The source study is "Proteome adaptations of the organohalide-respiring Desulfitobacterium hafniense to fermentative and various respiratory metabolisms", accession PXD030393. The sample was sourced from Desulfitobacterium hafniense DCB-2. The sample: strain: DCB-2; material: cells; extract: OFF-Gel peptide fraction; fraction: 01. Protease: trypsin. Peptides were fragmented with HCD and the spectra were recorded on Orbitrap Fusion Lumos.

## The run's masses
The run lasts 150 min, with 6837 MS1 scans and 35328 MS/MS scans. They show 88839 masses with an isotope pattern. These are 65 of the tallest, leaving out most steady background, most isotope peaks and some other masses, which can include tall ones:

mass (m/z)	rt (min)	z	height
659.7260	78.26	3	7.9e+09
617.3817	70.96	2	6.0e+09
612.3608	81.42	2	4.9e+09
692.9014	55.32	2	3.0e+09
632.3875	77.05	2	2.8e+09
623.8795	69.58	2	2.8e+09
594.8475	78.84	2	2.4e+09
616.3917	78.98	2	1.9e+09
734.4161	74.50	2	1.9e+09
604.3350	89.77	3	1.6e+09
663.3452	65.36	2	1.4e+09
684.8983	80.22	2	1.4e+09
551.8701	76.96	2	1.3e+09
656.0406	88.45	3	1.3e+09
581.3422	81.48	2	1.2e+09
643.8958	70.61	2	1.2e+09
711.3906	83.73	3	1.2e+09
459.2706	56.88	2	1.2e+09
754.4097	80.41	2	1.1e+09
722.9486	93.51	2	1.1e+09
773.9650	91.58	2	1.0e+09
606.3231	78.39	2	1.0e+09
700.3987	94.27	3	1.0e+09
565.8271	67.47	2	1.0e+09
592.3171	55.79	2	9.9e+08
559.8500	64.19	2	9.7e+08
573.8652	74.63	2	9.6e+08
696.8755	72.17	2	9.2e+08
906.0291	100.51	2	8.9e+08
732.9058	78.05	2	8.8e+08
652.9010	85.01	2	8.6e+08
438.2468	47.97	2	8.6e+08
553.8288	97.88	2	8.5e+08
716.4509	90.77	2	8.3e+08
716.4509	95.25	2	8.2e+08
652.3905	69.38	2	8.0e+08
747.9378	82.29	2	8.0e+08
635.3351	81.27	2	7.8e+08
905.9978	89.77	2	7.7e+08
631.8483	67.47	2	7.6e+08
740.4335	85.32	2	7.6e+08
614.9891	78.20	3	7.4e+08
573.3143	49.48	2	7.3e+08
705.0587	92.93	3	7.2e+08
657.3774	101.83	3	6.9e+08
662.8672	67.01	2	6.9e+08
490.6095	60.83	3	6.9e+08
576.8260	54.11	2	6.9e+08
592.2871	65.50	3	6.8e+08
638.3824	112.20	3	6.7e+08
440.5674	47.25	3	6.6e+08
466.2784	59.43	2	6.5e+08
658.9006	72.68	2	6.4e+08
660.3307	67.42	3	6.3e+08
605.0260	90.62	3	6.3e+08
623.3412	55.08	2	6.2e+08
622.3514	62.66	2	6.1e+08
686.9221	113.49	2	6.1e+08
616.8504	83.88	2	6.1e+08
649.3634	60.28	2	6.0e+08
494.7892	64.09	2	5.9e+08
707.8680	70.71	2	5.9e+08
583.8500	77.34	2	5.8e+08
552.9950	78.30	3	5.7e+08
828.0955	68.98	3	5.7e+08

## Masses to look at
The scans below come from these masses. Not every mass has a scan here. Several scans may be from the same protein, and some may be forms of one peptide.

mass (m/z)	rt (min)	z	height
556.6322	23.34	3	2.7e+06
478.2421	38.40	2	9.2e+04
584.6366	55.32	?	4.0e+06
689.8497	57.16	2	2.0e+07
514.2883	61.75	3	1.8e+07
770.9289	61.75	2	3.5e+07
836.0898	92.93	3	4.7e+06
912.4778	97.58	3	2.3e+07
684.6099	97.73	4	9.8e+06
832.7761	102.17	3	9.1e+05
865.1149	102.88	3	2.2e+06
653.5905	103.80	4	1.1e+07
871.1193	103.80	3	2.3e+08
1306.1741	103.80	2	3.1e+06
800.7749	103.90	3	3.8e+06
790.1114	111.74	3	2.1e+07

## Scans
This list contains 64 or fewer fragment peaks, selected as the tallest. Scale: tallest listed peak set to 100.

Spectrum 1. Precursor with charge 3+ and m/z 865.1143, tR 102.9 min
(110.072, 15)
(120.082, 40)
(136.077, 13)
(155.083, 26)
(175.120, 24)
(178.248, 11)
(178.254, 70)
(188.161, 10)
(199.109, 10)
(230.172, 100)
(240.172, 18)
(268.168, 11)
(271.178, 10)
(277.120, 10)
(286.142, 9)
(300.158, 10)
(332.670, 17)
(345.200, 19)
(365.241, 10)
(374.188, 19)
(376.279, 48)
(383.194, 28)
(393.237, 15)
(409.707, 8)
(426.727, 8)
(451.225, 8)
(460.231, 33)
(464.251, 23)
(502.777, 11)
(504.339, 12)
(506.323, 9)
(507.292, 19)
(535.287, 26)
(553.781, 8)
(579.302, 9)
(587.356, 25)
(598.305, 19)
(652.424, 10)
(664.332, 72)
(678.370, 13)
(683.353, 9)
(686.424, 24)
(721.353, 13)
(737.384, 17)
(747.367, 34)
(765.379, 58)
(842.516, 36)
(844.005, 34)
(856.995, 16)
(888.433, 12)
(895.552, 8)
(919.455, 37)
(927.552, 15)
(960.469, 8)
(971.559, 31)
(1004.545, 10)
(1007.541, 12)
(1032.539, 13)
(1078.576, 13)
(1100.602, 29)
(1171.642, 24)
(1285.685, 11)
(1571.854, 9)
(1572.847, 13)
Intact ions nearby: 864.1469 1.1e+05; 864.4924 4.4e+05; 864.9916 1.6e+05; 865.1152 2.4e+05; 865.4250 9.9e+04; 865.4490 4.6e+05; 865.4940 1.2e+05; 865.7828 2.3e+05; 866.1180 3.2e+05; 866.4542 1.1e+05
Peak assignments:
y1 +R 175.120
y5 587.356
y6 +V 686.424
y8 +GV 842.516
y9 +E 971.559
y10 +E 1100.602
y11 +A 1171.642
y12 +N 1285.685
b2 +[TMT6plex]-D[Dehydrated]H 464.251
b3 +A 535.287
b4 +E 664.332
b4++ 332.670
b5 +T 765.379
b5++ 383.194
b7 +PG 919.455
b7++ 460.231
b8 +I 1032.539
b12++ 747.367
y2-NH3 271.178
b5-H2O++ 374.188
b7-H2O++ 451.225
a3 507.292
a5 737.384
a8 1004.545
int PG 155.083
int TP 199.109
int PGI 268.168
int FE 277.120
int EGV 286.142
int GEI 300.158
immonium H 110.072
immonium F 120.082
cleaved tag 230.172
Top candidate: [TMT6plex]-D[Dehydrated]HAETPGIFENAEEGVVGEIIR
Probability: 35%
Lower-ranked matches: n/a
Source protein: Urocanate reductase (Dhaf_4309, B8FUP4), if the peptide is right

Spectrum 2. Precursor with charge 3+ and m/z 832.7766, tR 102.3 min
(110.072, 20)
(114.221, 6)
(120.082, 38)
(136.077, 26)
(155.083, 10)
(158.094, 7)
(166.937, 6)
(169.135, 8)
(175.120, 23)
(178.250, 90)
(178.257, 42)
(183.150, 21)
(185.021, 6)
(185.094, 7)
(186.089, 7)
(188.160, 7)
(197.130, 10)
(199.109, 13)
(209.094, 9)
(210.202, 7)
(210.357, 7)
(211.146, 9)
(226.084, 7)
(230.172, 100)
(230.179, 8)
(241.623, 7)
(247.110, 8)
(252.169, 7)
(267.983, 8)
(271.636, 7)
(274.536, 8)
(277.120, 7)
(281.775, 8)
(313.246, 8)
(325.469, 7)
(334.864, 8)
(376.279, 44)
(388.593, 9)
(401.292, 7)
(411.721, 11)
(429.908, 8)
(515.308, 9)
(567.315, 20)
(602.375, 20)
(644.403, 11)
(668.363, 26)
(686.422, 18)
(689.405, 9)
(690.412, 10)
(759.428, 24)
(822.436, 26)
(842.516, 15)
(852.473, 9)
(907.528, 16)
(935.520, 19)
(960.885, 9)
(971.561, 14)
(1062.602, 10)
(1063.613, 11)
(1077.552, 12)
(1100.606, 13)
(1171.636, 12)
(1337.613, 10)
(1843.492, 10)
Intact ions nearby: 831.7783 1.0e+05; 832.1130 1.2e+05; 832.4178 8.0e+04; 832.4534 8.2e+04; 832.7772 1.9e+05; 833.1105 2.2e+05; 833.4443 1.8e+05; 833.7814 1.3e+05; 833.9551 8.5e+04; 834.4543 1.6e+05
Peak assignments:
y1 +R 175.120
y3 +II 401.292
y6 +VGE 686.422
y8 +GV 842.516
y9 +E 971.561
y10 +E 1100.606
y11 +A 1171.636
b3 +[TMT6plex]-HAE 567.315
b4 +T 668.363
b6 +PG 822.436
b6++ 411.721
b7 +I 935.520
y1-NH3 158.094
a7 907.528
immonium H 110.072
immonium F 120.082
cleaved tag 230.172
Top candidate: [TMT6plex]-HAETPGIFENAEEGVVGEIIR
Probability: 99%
Lower-ranked matches: n/a
Source protein: Urocanate reductase (Dhaf_4309, B8FUP4)

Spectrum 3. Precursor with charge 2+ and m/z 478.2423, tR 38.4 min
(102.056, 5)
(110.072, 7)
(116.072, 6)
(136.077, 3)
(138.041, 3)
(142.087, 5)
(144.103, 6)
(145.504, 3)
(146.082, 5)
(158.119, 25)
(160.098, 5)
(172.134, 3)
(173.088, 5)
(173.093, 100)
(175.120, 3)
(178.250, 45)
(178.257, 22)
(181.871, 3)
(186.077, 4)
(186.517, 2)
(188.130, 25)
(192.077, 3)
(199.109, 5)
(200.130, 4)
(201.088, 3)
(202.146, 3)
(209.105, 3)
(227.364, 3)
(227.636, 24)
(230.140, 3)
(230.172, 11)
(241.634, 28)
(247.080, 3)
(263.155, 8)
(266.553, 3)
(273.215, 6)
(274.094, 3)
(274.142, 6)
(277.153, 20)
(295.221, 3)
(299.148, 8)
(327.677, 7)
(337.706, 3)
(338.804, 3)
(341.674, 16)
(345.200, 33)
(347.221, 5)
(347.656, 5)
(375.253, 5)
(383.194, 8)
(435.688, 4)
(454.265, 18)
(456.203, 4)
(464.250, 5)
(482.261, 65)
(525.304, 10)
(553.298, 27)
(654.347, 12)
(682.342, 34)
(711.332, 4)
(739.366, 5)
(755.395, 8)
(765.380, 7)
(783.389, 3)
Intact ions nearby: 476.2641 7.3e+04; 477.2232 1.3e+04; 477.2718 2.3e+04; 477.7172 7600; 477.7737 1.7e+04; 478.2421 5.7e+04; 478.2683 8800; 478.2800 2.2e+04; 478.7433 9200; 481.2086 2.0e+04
Peak assignments:
y2 +PG 173.093
y3 +T 274.142
b1 +[TMT6plex]-D 345.200
b2 +H 482.261
b3 +A 553.298
b4 +E 682.342
b4++ 341.674
b5 +T 783.389
b2-H2O 464.250
b5-H2O 765.380
b5-H2O++ 383.194
a2 454.265
a3 525.304
a4 654.347
a5 755.395
int TP 199.109
int AE 201.088
int HA 209.105
immonium E 102.056
immonium H 110.072
cleaved tag 230.172
Top candidate: [TMT6plex]-DHAETPG
Probability: 90%
Lower-ranked matches: n/a
Source protein: Urocanate reductase (Dhaf_4309, B8FUP4)

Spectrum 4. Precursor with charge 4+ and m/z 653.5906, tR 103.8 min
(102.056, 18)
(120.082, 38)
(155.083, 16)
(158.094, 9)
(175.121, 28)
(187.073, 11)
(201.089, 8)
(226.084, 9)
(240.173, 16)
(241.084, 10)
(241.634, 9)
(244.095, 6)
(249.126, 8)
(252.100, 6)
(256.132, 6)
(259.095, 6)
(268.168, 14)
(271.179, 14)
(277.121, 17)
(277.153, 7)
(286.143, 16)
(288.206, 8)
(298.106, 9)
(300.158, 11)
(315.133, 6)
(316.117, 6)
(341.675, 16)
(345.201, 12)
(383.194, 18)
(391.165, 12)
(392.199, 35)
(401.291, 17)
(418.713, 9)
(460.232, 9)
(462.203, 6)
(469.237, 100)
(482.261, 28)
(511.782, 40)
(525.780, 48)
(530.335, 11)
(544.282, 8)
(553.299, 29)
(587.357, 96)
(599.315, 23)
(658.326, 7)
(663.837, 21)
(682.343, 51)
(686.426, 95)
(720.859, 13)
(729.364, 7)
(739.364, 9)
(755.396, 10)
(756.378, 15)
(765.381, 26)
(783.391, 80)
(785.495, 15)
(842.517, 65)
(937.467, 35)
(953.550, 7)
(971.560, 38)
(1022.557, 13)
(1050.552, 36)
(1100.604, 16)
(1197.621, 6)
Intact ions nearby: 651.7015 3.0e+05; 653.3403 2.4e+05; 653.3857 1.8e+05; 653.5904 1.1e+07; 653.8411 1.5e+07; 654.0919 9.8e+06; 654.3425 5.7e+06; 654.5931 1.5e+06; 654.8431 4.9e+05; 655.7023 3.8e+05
Against scan 2, this peptide measures about 115.03 Da heavier. Recurring here: scan 2's y1, y3, y6, y8, y9 and y10. Moved by the same mass, divided by the ion's charge: that scan's b3 to 682.343 (b4 here), b4 to 783.391 (b5 here), b6 to 937.467 (b7 here), b6++ to 469.237 (b7++ here), b7 to 1050.552 (b8 here).
Peak assignments:
y1 +R 175.121
y2 +I 288.206
y3 +I 401.291
y4 +E 530.335
y5 +G 587.357
y6 +V 686.426
y7 +V 785.495
y8 +G 842.517
y9 +E 971.560
y10 +E 1100.604
b1 +[TMT6plex]-D 345.201
b2 +H 482.261
b2++ 241.634
b3 +A 553.299
b3++ 277.153
b4 +E 682.343
b4++ 341.675
b5 +T 783.391
b5++ 392.199
b7 +PG 937.467
b7++ 469.237
b8 +I 1050.552
b8++ 525.780
b9 +F 1197.621
b9++ 599.315
b10++ +E 663.837
b11++ +N 720.859
b12++ +A 756.378
y1-NH3 158.094
y2-NH3 271.179
y9-H2O 953.550
b5-H2O 765.381
b5-H2O++ 383.194
b7-H2O++ 460.232
a5 755.396
a8 1022.557
int PG 155.083
int EG 187.073
int AE 201.089
int EN-H2O 226.084
int EE-H2O 241.084
int EN 244.095
int FE-CO 249.126
int TPG 256.132
int EE 259.095
int PGI 268.168
int FE 277.121
int EGV 286.143
int EEG-H2O 298.106
int GEI 300.158
int ENA 315.133
int EEG 316.117
int FEN 391.165
int FENA 462.203
int PGIFE 544.282
int PGIFEN 658.326
immonium E 102.056
immonium F 120.082
Top candidate: [TMT6plex]-DHAETPGIFENAEEGVVGEIIR
Probability: 99%
Lower-ranked matches: n/a
Source protein: Urocanate reductase (Dhaf_4309, B8FUP4)

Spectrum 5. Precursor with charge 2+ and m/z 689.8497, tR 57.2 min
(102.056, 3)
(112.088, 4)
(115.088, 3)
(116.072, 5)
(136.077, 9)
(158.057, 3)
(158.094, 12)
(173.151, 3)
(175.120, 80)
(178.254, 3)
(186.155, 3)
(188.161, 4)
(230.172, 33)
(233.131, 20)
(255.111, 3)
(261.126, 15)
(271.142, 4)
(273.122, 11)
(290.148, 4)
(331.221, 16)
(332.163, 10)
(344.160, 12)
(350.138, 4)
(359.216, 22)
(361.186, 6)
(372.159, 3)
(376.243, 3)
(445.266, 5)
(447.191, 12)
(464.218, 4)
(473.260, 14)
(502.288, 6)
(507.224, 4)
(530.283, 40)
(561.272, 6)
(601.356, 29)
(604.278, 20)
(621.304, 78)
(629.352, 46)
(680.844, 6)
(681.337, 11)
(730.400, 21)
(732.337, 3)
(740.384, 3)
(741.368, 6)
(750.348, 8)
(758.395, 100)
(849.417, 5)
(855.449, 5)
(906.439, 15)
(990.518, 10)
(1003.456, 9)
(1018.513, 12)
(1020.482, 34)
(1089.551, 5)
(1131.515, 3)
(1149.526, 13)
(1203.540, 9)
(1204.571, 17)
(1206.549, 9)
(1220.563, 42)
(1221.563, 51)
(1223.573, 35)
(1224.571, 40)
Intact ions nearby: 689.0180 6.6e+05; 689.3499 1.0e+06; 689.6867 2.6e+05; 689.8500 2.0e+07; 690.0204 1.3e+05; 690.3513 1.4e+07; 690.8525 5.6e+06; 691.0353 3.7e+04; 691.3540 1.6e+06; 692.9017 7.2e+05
Peak assignments:
y1 +R 175.120
y2 +D 290.148
y3 +A 361.186
y5 +PY 621.304
y6 +E 750.348
y7 +V 849.417
y8 +G 906.439
y9 +N 1020.482
b1 +[TMT6plex]-E 359.216
b2 +N 473.260
b3 +G 530.283
b4 +V 629.352
b5 +E 758.395
b6 +P 855.449
b7 +Y 1018.513
b8 +A 1089.551
b9 +D 1204.571
y1-NH3 158.094
y2-NH3 273.122
y3-NH3 344.160
y4-NH3 507.224
y5-NH3 604.278
y6-H2O 732.337
y9-NH3 1003.456
b5-H2O 740.384
b5-NH3 741.368
a1 331.221
a2 445.266
a3 502.288
a4 601.356
a5 730.400
a7 990.518
prec-H2O++ 680.844
prec-NH3++ 681.337
int PY-CO 233.131
int PY 261.126
int NGV 271.142
int PYA 332.163
int YAD 350.138
int PYAD 447.191
immonium E 102.056
immonium R-NH3 112.088
immonium Y 136.077
cleaved tag 230.172
Top candidate: [TMT6plex]-ENGVEPYADR
Probability: 99%
Lower-ranked matches: n/a
Source protein: Lysine--tRNA ligase (lysS, B8FZE8)

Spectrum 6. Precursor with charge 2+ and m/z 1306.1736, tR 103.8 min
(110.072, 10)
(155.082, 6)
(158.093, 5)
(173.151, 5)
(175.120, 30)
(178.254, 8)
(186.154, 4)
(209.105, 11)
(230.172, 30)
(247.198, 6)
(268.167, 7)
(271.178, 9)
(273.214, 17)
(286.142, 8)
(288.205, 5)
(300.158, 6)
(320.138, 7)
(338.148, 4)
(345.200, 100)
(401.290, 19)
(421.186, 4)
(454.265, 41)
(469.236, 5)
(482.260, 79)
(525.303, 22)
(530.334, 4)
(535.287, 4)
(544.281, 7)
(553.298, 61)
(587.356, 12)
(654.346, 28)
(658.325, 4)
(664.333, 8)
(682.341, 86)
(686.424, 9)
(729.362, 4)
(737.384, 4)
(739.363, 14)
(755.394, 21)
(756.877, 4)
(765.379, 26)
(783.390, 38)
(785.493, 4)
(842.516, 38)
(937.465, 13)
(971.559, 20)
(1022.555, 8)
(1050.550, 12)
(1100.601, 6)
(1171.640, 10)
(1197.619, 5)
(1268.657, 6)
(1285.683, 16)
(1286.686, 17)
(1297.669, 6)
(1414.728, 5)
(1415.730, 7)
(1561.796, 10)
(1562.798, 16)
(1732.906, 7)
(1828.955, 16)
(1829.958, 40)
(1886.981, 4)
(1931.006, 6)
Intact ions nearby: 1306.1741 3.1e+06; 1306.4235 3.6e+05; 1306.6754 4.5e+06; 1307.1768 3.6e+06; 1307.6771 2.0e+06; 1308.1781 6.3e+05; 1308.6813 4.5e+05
The same neutral mass as scan 4, in a different charge state and at about the same time. Recurring here: that scan's y3, y4, y5, y6, y7, y8, y9 and y10.
Peak assignments:
y1 +R 175.120
y2 +I 288.205
y3 +I 401.290
y4 +E 530.334
y5 +G 587.356
y6 +V 686.424
y7 +V 785.493
y8 +G 842.516
y9 +E 971.559
y10 +E 1100.601
y11 +A 1171.640
y12 +N 1285.683
y13 +E 1414.728
y14 +F 1561.796
y17 +PGI 1828.955
b1 +[TMT6plex]-D 345.200
b2 +H 482.260
b3 +A 553.298
b4 +E 682.341
b5 +T 783.390
b7 +PG 937.465
b8 +I 1050.550
b9 +F 1197.619
y1-NH3 158.093
y2-NH3 271.178
y12-NH3 1268.657
b3-H2O 535.287
b4-H2O 664.333
b5-H2O 765.379
a2 454.265
a3 525.303
a4 654.346
a5 755.394
a8 1022.555
prec-NH3++ 1297.669
int PG 155.082
int HA 209.105
int PGI 268.167
int EGV 286.142
int GEI 300.158
int HAE-H2O 320.138
int HAE 338.148
int PGIFE 544.281
int PGIFEN 658.325
immonium H 110.072
cleaved tag 230.172
y12 iso1 1286.686
y13 iso1 1415.730
y14 iso1 1562.798
Top candidate: [TMT6plex]-DHAETPGIFENAEEGVVGEIIR
Probability: 99%
Lower-ranked matches: n/a
Source protein: Urocanate reductase (Dhaf_4309, B8FUP4)

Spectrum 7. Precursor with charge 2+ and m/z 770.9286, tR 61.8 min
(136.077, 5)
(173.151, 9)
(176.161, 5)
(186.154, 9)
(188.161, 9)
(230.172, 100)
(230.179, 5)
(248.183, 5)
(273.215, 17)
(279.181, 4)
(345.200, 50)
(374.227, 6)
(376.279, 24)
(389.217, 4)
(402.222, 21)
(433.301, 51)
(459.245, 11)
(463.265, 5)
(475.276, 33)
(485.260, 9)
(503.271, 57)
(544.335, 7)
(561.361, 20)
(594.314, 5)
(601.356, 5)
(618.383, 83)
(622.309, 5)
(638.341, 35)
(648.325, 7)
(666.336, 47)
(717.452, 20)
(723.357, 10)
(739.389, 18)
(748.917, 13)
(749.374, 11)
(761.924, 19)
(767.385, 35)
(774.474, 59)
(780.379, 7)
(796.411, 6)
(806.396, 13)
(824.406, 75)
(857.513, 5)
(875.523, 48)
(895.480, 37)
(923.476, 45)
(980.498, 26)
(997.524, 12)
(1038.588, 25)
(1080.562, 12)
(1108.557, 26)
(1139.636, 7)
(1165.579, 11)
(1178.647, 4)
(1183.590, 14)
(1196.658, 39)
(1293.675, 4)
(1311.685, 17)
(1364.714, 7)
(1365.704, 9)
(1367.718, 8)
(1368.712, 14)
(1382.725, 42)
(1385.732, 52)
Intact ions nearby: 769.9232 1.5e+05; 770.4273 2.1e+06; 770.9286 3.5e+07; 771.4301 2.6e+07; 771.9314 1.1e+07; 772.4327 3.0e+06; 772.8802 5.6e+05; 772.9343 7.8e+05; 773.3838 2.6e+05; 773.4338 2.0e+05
Peak assignments:
y1 +K[TMT6plex] 376.279
y2 +G 433.301
y3 +Q 561.361
y4 +G 618.383
y5 +V 717.452
y6 +G 774.474
y7 +T 875.523
y8 +Y 1038.588
y9 +T 1139.636
y10 +G 1196.658
b1 +[TMT6plex]-D 345.200
b2 +G 402.222
b3 +T 503.271
b4 +Y 666.336
b5 +T 767.385
b6 +G 824.406
b7 +V 923.476
b8 +G 980.498
b9 +Q 1108.557
b10 +G 1165.579
y3-NH3 544.335
y4-NH3 601.356
y7-H2O 857.513
y10-H2O 1178.647
b3-H2O 485.260
b4-H2O 648.325
b5-H2O 749.374
b6-H2O 806.396
a2 374.227
a3 475.276
a4 638.341
a5 739.389
a6 796.411
a7 895.480
a9 1080.562
prec-H2O++ 761.924
immonium Y 136.077
cleaved tag 230.172
Top candidate: [TMT6plex]-DGTYTGVGQGK[TMT6plex]
Probability: 99%
Lower-ranked matches: n/a
Source protein: Urocanate reductase (Dhaf_4309, B8FUP4)

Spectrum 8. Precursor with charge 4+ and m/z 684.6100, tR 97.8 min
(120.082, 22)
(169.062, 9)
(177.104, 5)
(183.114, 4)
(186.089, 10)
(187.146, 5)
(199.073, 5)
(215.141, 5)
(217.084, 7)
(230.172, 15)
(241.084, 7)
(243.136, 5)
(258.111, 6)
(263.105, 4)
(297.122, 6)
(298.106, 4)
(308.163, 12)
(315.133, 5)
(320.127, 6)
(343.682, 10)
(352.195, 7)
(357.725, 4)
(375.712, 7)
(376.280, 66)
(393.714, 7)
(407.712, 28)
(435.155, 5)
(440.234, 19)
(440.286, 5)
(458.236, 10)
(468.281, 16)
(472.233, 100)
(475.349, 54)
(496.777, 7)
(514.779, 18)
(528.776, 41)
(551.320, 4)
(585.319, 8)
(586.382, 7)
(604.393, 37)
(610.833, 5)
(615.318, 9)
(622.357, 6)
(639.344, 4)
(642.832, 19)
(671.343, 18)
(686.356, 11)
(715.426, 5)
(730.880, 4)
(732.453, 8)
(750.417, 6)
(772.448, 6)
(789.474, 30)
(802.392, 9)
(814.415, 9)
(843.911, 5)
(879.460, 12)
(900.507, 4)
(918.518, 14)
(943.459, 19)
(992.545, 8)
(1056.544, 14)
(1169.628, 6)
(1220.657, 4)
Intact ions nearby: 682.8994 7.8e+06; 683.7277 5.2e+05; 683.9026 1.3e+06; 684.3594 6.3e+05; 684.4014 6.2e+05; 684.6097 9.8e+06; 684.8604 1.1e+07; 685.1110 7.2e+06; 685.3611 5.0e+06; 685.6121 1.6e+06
Peak assignments:
y1 +K[TMT6plex] 376.280
y2 +V 475.349
y3 +E 604.393
y4 +Q 732.453
y5 +G 789.474
y6 +E 918.518
b2 +[TMT6plex]-TH 468.281
b3 +M[Oxidation] 615.318
b3++ 308.163
b4 +A 686.356
b4++ 343.682
b5 +Q 814.415
b5++ 407.712
b6 +E 943.459
b6++ 472.233
b7 +I 1056.544
b7++ 528.776
b8 +L 1169.628
b8++ 585.319
b9++ +D 642.832
b10++ +G 671.343
b12++ +FD 802.392
y3-H2O 586.382
y4-NH3 715.426
y4-H2O++ 357.725
y5-NH3 772.448
y6-H2O 900.507
b3-CH4SO 551.320
b4-CH4SO 622.357
b5-CH4SO 750.417
b6-CH4SO 879.460
b7-CH4SO 992.545
b9-CH4SO 1220.657
b13-H2O++ 843.911
a2 440.286
int GQ 186.089
int TL-CO 187.146
int DT-H2O 199.073
int TL 215.141
int DT 217.084
int EI 243.136
int QE 258.111
int FD 263.105
int EGQ-H2O 297.122
int EGQ 315.133
int DGF 320.127
int DGFD 435.155
immonium F 120.082
cleaved tag 230.172
Top candidate: [TMT6plex]-THM[Oxidation]AQEILDGFDTLEGQEVK[TMT6plex]
Probability: 99%
Lower-ranked matches: n/a
Source protein: Lysine--tRNA ligase (lysS, B8FZE8)

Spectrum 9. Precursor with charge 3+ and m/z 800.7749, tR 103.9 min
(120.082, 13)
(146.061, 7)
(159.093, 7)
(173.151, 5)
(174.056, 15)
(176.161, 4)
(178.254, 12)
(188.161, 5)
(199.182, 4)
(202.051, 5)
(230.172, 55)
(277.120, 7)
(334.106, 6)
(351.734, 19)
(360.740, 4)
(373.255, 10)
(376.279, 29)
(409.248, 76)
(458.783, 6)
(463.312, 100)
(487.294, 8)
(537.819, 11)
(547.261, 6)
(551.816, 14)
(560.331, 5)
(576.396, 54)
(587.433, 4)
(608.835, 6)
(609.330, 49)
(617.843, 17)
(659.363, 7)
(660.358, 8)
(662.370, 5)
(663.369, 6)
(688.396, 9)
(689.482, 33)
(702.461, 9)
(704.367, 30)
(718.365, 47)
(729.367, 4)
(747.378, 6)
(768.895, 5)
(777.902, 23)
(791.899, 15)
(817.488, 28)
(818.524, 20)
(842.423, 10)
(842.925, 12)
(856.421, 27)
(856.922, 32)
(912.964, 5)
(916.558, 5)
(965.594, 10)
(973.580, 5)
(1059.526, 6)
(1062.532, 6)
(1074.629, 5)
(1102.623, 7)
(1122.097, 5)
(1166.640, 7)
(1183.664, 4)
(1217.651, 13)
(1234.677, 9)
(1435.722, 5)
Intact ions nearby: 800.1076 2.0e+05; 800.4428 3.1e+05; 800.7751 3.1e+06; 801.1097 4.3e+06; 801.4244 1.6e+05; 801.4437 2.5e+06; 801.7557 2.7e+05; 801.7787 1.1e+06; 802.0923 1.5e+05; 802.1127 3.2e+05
Peak assignments:
y1 +K[TMT6plex] 376.279
y2 +S 463.312
y3 +I 576.396
y4 +L 689.482
y5 +E 818.524
y6 +F 965.594
y7 +W[Dioxidation] 1183.664
b1 +[TMT6plex]-K[TMT6plex] 587.433
b2 +D 702.461
b2++ 351.734
b3 +D 817.488
b3++ 409.248
b4 +V 916.558
b4++ 458.783
b5 +G 973.580
b5++ 487.294
b6 +E 1102.623
b6++ 551.816
b7 +D 1217.651
b7++ 609.330
b8 +W[Dioxidation] 1435.722
b8++ 718.365
b9++ +F 791.899
b10++ +E 856.421
b11++ +L 912.964
y7-NH3 1166.640
a6 1074.629
int FE 277.120
int DW[Dioxidation] 334.106
immonium F 120.082
immonium W 159.093
cleaved tag 230.172
b10++ iso1 856.922
Top candidate: [TMT6plex]-K[TMT6plex]DDVGEDW[Dioxidation]FELISK[TMT6plex]
Probability: 90%
Lower-ranked matches: n/a
Source protein: Lysine--tRNA ligase (lysS, B8FZE8)

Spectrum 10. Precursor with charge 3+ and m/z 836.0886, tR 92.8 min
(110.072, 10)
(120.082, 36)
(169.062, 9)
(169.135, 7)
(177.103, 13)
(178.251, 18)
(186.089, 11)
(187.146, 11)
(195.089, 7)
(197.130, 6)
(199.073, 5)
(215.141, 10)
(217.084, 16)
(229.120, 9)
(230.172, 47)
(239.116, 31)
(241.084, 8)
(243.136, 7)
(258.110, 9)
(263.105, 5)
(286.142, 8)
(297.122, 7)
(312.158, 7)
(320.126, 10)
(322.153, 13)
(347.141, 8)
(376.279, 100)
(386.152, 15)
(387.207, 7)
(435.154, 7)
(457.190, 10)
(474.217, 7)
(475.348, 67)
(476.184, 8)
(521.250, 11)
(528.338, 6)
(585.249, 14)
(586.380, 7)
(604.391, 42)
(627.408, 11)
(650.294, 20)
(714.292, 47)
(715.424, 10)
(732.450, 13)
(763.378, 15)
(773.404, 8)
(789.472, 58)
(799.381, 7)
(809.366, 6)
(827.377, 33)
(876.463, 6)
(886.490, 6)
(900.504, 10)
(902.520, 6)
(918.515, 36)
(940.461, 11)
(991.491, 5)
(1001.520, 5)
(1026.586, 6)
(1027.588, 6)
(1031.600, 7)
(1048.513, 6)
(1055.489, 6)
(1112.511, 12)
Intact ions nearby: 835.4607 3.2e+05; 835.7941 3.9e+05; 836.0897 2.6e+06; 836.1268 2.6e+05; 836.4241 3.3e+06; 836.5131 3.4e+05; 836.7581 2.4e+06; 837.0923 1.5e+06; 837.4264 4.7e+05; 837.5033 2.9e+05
Compared with scan 8, this peptide measures about 229.17 Da lighter. Recurring here: that scan's y1, y2, y3, y4, y5 and y6. Moved by the same mass: scan 8's b2 to 239.116, b3 to 386.152, b4 to 457.190, b5 to 585.249, b6 to 714.292.
Peak assignments:
y1 +K[TMT6plex] 376.279
y2 +V 475.348
y3 +E 604.391
y4 +Q 732.450
y5 +G 789.472
y6 +E 918.515
y7 +L 1031.600
b2 +TH 239.116
b3 +M[Oxidation] 386.152
b4 +A 457.190
b5 +Q 585.249
b6 +E 714.292
b7 +I 827.377
b8 +L 940.461
b9 +D 1055.489
b10 +G 1112.511
y3-H2O 586.380
y4-NH3 715.424
y6-H2O 900.504
b3-CH4SO 322.153
b5-CH4SO 521.250
b6-CH4SO 650.294
b7-CH4SO 763.378
b7-H2O 809.366
b8-CH4SO 876.463
b9-CH4SO 991.491
b10-CH4SO 1048.513
a7 799.381
int GQ 186.089
int TL-CO 187.146
int TL-H2O 197.130
int DT-H2O 199.073
int TL 215.141
int DT 217.084
int LD 229.120
int EI 243.136
int QE 258.110
int FD 263.105
int LDG 286.142
int DGF 320.126
int M[Oxidation]AQ 347.141
int DGFD 435.154
int M[Oxidation]AQE 476.184
immonium H 110.072
immonium F 120.082
cleaved tag 230.172
Top candidate: THM[Oxidation]AQEILDGFDTLEGQEVK[TMT6plex]
Probability: 98%
Lower-ranked matches: n/a
Source protein: Lysine--tRNA ligase (lysS, B8FZE8)

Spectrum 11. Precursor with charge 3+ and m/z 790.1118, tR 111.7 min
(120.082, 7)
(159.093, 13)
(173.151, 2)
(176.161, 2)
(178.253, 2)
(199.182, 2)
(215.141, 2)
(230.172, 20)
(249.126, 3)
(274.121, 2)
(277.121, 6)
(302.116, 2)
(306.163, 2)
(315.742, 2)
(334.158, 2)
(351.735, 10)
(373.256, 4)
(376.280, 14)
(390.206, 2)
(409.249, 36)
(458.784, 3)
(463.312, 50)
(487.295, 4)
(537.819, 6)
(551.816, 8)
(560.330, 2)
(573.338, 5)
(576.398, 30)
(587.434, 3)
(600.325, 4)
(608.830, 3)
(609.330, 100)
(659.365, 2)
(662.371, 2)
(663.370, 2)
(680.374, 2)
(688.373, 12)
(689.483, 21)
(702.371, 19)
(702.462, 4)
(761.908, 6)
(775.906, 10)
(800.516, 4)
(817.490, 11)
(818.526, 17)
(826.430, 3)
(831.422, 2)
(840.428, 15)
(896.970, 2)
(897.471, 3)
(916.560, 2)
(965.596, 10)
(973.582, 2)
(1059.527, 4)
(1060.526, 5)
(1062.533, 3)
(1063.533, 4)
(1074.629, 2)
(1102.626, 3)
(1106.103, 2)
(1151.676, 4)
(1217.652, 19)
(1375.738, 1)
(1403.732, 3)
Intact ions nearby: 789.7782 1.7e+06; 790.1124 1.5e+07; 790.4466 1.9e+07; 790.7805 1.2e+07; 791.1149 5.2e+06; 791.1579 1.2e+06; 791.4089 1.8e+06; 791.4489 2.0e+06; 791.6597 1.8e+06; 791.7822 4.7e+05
Against scan 9, this peptide measures about 31.99 Da lighter. Recurring here: that scan's b7, b7++, y1, y2, y3, y4, y5 and y6. Moved by the same mass, divided by the ion's charge: that scan's b8 to 1403.732, b8++ to 702.371, b9++ to 775.906, b10++ to 840.428, b11++ to 896.970.
Peak assignments:
y1 +K[TMT6plex] 376.280
y2 +S 463.312
y3 +I 576.398
y4 +L 689.483
y5 +E 818.526
y6 +F 965.596
y7 +W 1151.676
b1 +[TMT6plex]-K[TMT6plex] 587.434
b2 +D 702.462
b2++ 351.735
b3 +D 817.490
b3++ 409.249
b4 +V 916.560
b4++ 458.784
b5 +G 973.582
b5++ 487.295
b6 +E 1102.626
b6++ 551.816
b7 +D 1217.652
b7++ 609.330
b8 +W 1403.732
b8++ 702.371
b9++ +F 775.906
b10++ +E 840.428
b11++ +L 896.970
y5-H2O 800.516
b7-H2O++ 600.325
b10-H2O++ 831.422
a6 1074.629
a8 1375.738
int FE-CO 249.126
int DW-CO 274.121
int FE 277.121
int DW 302.116
int WF-CO 306.163
int WF 334.158
int FEL 390.206
immonium F 120.082
immonium W 159.093
cleaved tag 230.172
b11++ iso1 897.471
Top candidate: [TMT6plex]-K[TMT6plex]DDVGEDWFELISK[TMT6plex]
Probability: 99%
Lower-ranked matches: n/a
Source protein: Lysine--tRNA ligase (lysS, B8FZE8)

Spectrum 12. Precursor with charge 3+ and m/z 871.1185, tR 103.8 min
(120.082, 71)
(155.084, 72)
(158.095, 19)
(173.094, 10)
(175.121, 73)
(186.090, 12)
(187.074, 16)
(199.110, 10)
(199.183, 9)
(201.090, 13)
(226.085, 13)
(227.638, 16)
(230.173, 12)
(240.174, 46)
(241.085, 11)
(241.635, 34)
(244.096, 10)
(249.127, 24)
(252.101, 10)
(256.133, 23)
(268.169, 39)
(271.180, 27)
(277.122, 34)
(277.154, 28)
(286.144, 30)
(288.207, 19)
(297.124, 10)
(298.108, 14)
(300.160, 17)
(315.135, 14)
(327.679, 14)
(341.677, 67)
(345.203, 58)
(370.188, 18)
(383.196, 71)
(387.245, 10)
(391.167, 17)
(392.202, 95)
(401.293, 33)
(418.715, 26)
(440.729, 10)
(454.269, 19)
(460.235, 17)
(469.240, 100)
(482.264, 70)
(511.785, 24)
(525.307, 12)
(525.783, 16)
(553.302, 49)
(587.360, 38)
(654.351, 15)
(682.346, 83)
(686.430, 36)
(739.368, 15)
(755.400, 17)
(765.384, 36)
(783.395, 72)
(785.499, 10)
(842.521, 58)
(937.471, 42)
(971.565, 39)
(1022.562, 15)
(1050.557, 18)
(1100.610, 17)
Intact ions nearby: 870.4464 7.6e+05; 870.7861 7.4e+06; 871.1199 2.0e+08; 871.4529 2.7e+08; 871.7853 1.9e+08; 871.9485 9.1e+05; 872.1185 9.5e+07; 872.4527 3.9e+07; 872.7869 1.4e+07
Same neutral mass as scan 4, at another charge and at about the same time. Shared peaks include that scan's y2, y3, y5, y6, y7, y8, y9 and y10.
Peak assignments:
y1 +R 175.121
y2 +I 288.207
y3 +I 401.293
y5 +GE 587.360
y6 +V 686.430
y7 +V 785.499
y8 +G 842.521
y9 +E 971.565
y10 +E 1100.610
b1 +[TMT6plex]-D 345.203
b2 +H 482.264
b2++ 241.635
b3 +A 553.302
b3++ 277.154
b4 +E 682.346
b4++ 341.677
b5 +T 783.395
b5++ 392.202
b6++ +P 440.729
b7 +G 937.471
b7++ 469.240
b8 +I 1050.557
b8++ 525.783
y1-NH3 158.095
y2-NH3 271.180
b5-H2O 765.384
b5-H2O++ 383.196
b7-H2O++ 460.235
a2 454.269
a3 525.307
a4 654.351
a5 755.400
a8 1022.562
int PG 155.084
int AE-CO 173.094
int NA 186.090
int EG 187.074
int TP 199.110
int AE 201.090
int EN-H2O 226.085
int EN 244.096
int FE-CO 249.127
int TPG 256.133
int PGI 268.169
int FE 277.122
int EGV 286.144
int ENA-H2O 297.124
int GEI 300.160
int ENA 315.135
int FEN 391.167
immonium F 120.082
cleaved tag 230.173
Top candidate: [TMT6plex]-DHAETPGIFENAEEGVVGEIIR
Probability: 99%
Lower-ranked matches: n/a
Source protein: Urocanate reductase (Dhaf_4309, B8FUP4)

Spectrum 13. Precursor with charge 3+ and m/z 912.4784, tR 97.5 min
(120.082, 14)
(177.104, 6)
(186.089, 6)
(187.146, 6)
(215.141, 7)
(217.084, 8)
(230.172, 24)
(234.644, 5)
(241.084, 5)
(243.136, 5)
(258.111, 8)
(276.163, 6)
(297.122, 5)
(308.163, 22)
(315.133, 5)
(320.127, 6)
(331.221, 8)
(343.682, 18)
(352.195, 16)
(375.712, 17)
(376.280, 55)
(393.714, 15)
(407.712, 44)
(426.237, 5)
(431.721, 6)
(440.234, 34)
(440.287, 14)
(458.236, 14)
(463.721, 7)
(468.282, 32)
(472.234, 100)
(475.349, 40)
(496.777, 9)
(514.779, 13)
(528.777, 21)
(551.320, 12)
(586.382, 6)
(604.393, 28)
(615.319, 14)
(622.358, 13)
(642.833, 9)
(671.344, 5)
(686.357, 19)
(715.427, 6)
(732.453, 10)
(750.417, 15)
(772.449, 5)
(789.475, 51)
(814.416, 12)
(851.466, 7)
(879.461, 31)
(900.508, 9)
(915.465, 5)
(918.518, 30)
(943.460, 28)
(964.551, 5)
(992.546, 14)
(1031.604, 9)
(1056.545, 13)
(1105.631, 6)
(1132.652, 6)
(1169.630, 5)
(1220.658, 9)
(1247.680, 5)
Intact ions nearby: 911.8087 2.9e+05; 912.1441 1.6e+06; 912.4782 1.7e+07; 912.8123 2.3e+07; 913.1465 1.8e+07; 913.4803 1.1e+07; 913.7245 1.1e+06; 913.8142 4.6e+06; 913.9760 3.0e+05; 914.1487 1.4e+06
The same neutral mass as scan 8, at another charge and at about the same time. Shared peaks include scan 8's b9++, b10++, y1, y2, y3, y4, y5 and y6.
Peak assignments:
y1 +K[TMT6plex] 376.280
y2 +V 475.349
y3 +E 604.393
y4 +Q 732.453
y5 +G 789.475
y6 +E 918.518
y7 +L 1031.604
y8 +T 1132.652
y9 +D 1247.680
b1 +[TMT6plex]-T 331.221
b2 +H 468.282
b2++ 234.644
b3 +M[Oxidation] 615.319
b3++ 308.163
b4 +A 686.357
b4++ 343.682
b5 +Q 814.416
b5++ 407.712
b6 +E 943.460
b6++ 472.234
b7 +I 1056.545
b7++ 528.777
b8 +L 1169.630
b9++ +D 642.833
b10++ +G 671.344
y3-H2O 586.382
y4-NH3 715.427
y5-NH3 772.449
y6-H2O 900.508
b3-CH4SO 551.320
b4-CH4SO 622.358
b5-CH4SO 750.417
b6-CH4SO 879.461
b6-NH3++ 463.721
b7-CH4SO 992.546
b8-CH4SO 1105.631
b9-CH4SO 1220.658
a2 440.287
a6 915.465
int GQ 186.089
int TL-CO 187.146
int TL 215.141
int DT 217.084
int EI 243.136
int QE 258.111
int EGQ-H2O 297.122
int EGQ 315.133
int DGF 320.127
immonium F 120.082
cleaved tag 230.172
Top candidate: [TMT6plex]-THM[Oxidation]AQEILDGFDTLEGQEVK[TMT6plex]
Probability: 99%
Lower-ranked matches: n/a
Source protein: Lysine--tRNA ligase (lysS, B8FZE8)

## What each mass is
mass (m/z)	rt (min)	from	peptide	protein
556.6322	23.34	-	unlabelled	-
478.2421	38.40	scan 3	[TMT6plex]-DHAETPG	Urocanate reductase (B8FUP4)
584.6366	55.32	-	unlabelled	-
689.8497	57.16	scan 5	[TMT6plex]-ENGVEPYADR	lysS
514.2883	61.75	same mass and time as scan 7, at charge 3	[TMT6plex]-DGTYTGVGQGK[TMT6plex]	Urocanate reductase (B8FUP4)
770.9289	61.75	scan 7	[TMT6plex]-DGTYTGVGQGK[TMT6plex]	Urocanate reductase (B8FUP4)
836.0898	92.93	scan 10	THM[Oxidation]AQEILDGFDTLEGQEVK[TMT6plex]	lysS
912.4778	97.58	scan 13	[TMT6plex]-THM[Oxidation]AQEILDGFDTLEGQEVK[TMT6plex]	lysS
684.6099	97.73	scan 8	[TMT6plex]-THM[Oxidation]AQEILDGFDTLEGQEVK[TMT6plex]	lysS
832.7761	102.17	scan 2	[TMT6plex]-HAETPGIFENAEEGVVGEIIR	Urocanate reductase (B8FUP4)
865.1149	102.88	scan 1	[TMT6plex]-D[Dehydrated]HAETPGIFENAEEGVVGEIIR (only a guess)	Urocanate reductase (B8FUP4), if the peptide is right
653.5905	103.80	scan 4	[TMT6plex]-DHAETPGIFENAEEGVVGEIIR	Urocanate reductase (B8FUP4)
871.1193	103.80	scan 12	[TMT6plex]-DHAETPGIFENAEEGVVGEIIR	Urocanate reductase (B8FUP4)
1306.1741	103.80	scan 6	[TMT6plex]-DHAETPGIFENAEEGVVGEIIR	Urocanate reductase (B8FUP4)
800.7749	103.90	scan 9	[TMT6plex]-K[TMT6plex]DDVGEDW[Dioxidation]FELISK[TMT6plex]	lysS
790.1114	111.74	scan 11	[TMT6plex]-K[TMT6plex]DDVGEDWFELISK[TMT6plex]	lysS

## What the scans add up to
- Scans 2, 3, 4, 6, 7 and 12: 4 peptides of Urocanate reductase (Dhaf_4309, B8FUP4). These scans cover residues 514-524 and 546-567 of its 598 residues. Scan 1 may belong here too.
- Scans 5, 8, 9, 10, 11 and 13: 3 peptides of Lysine--tRNA ligase (lysS, B8FZE8). These scans cover residues 20-29, 33-52 and 84-97 of its 488 residues.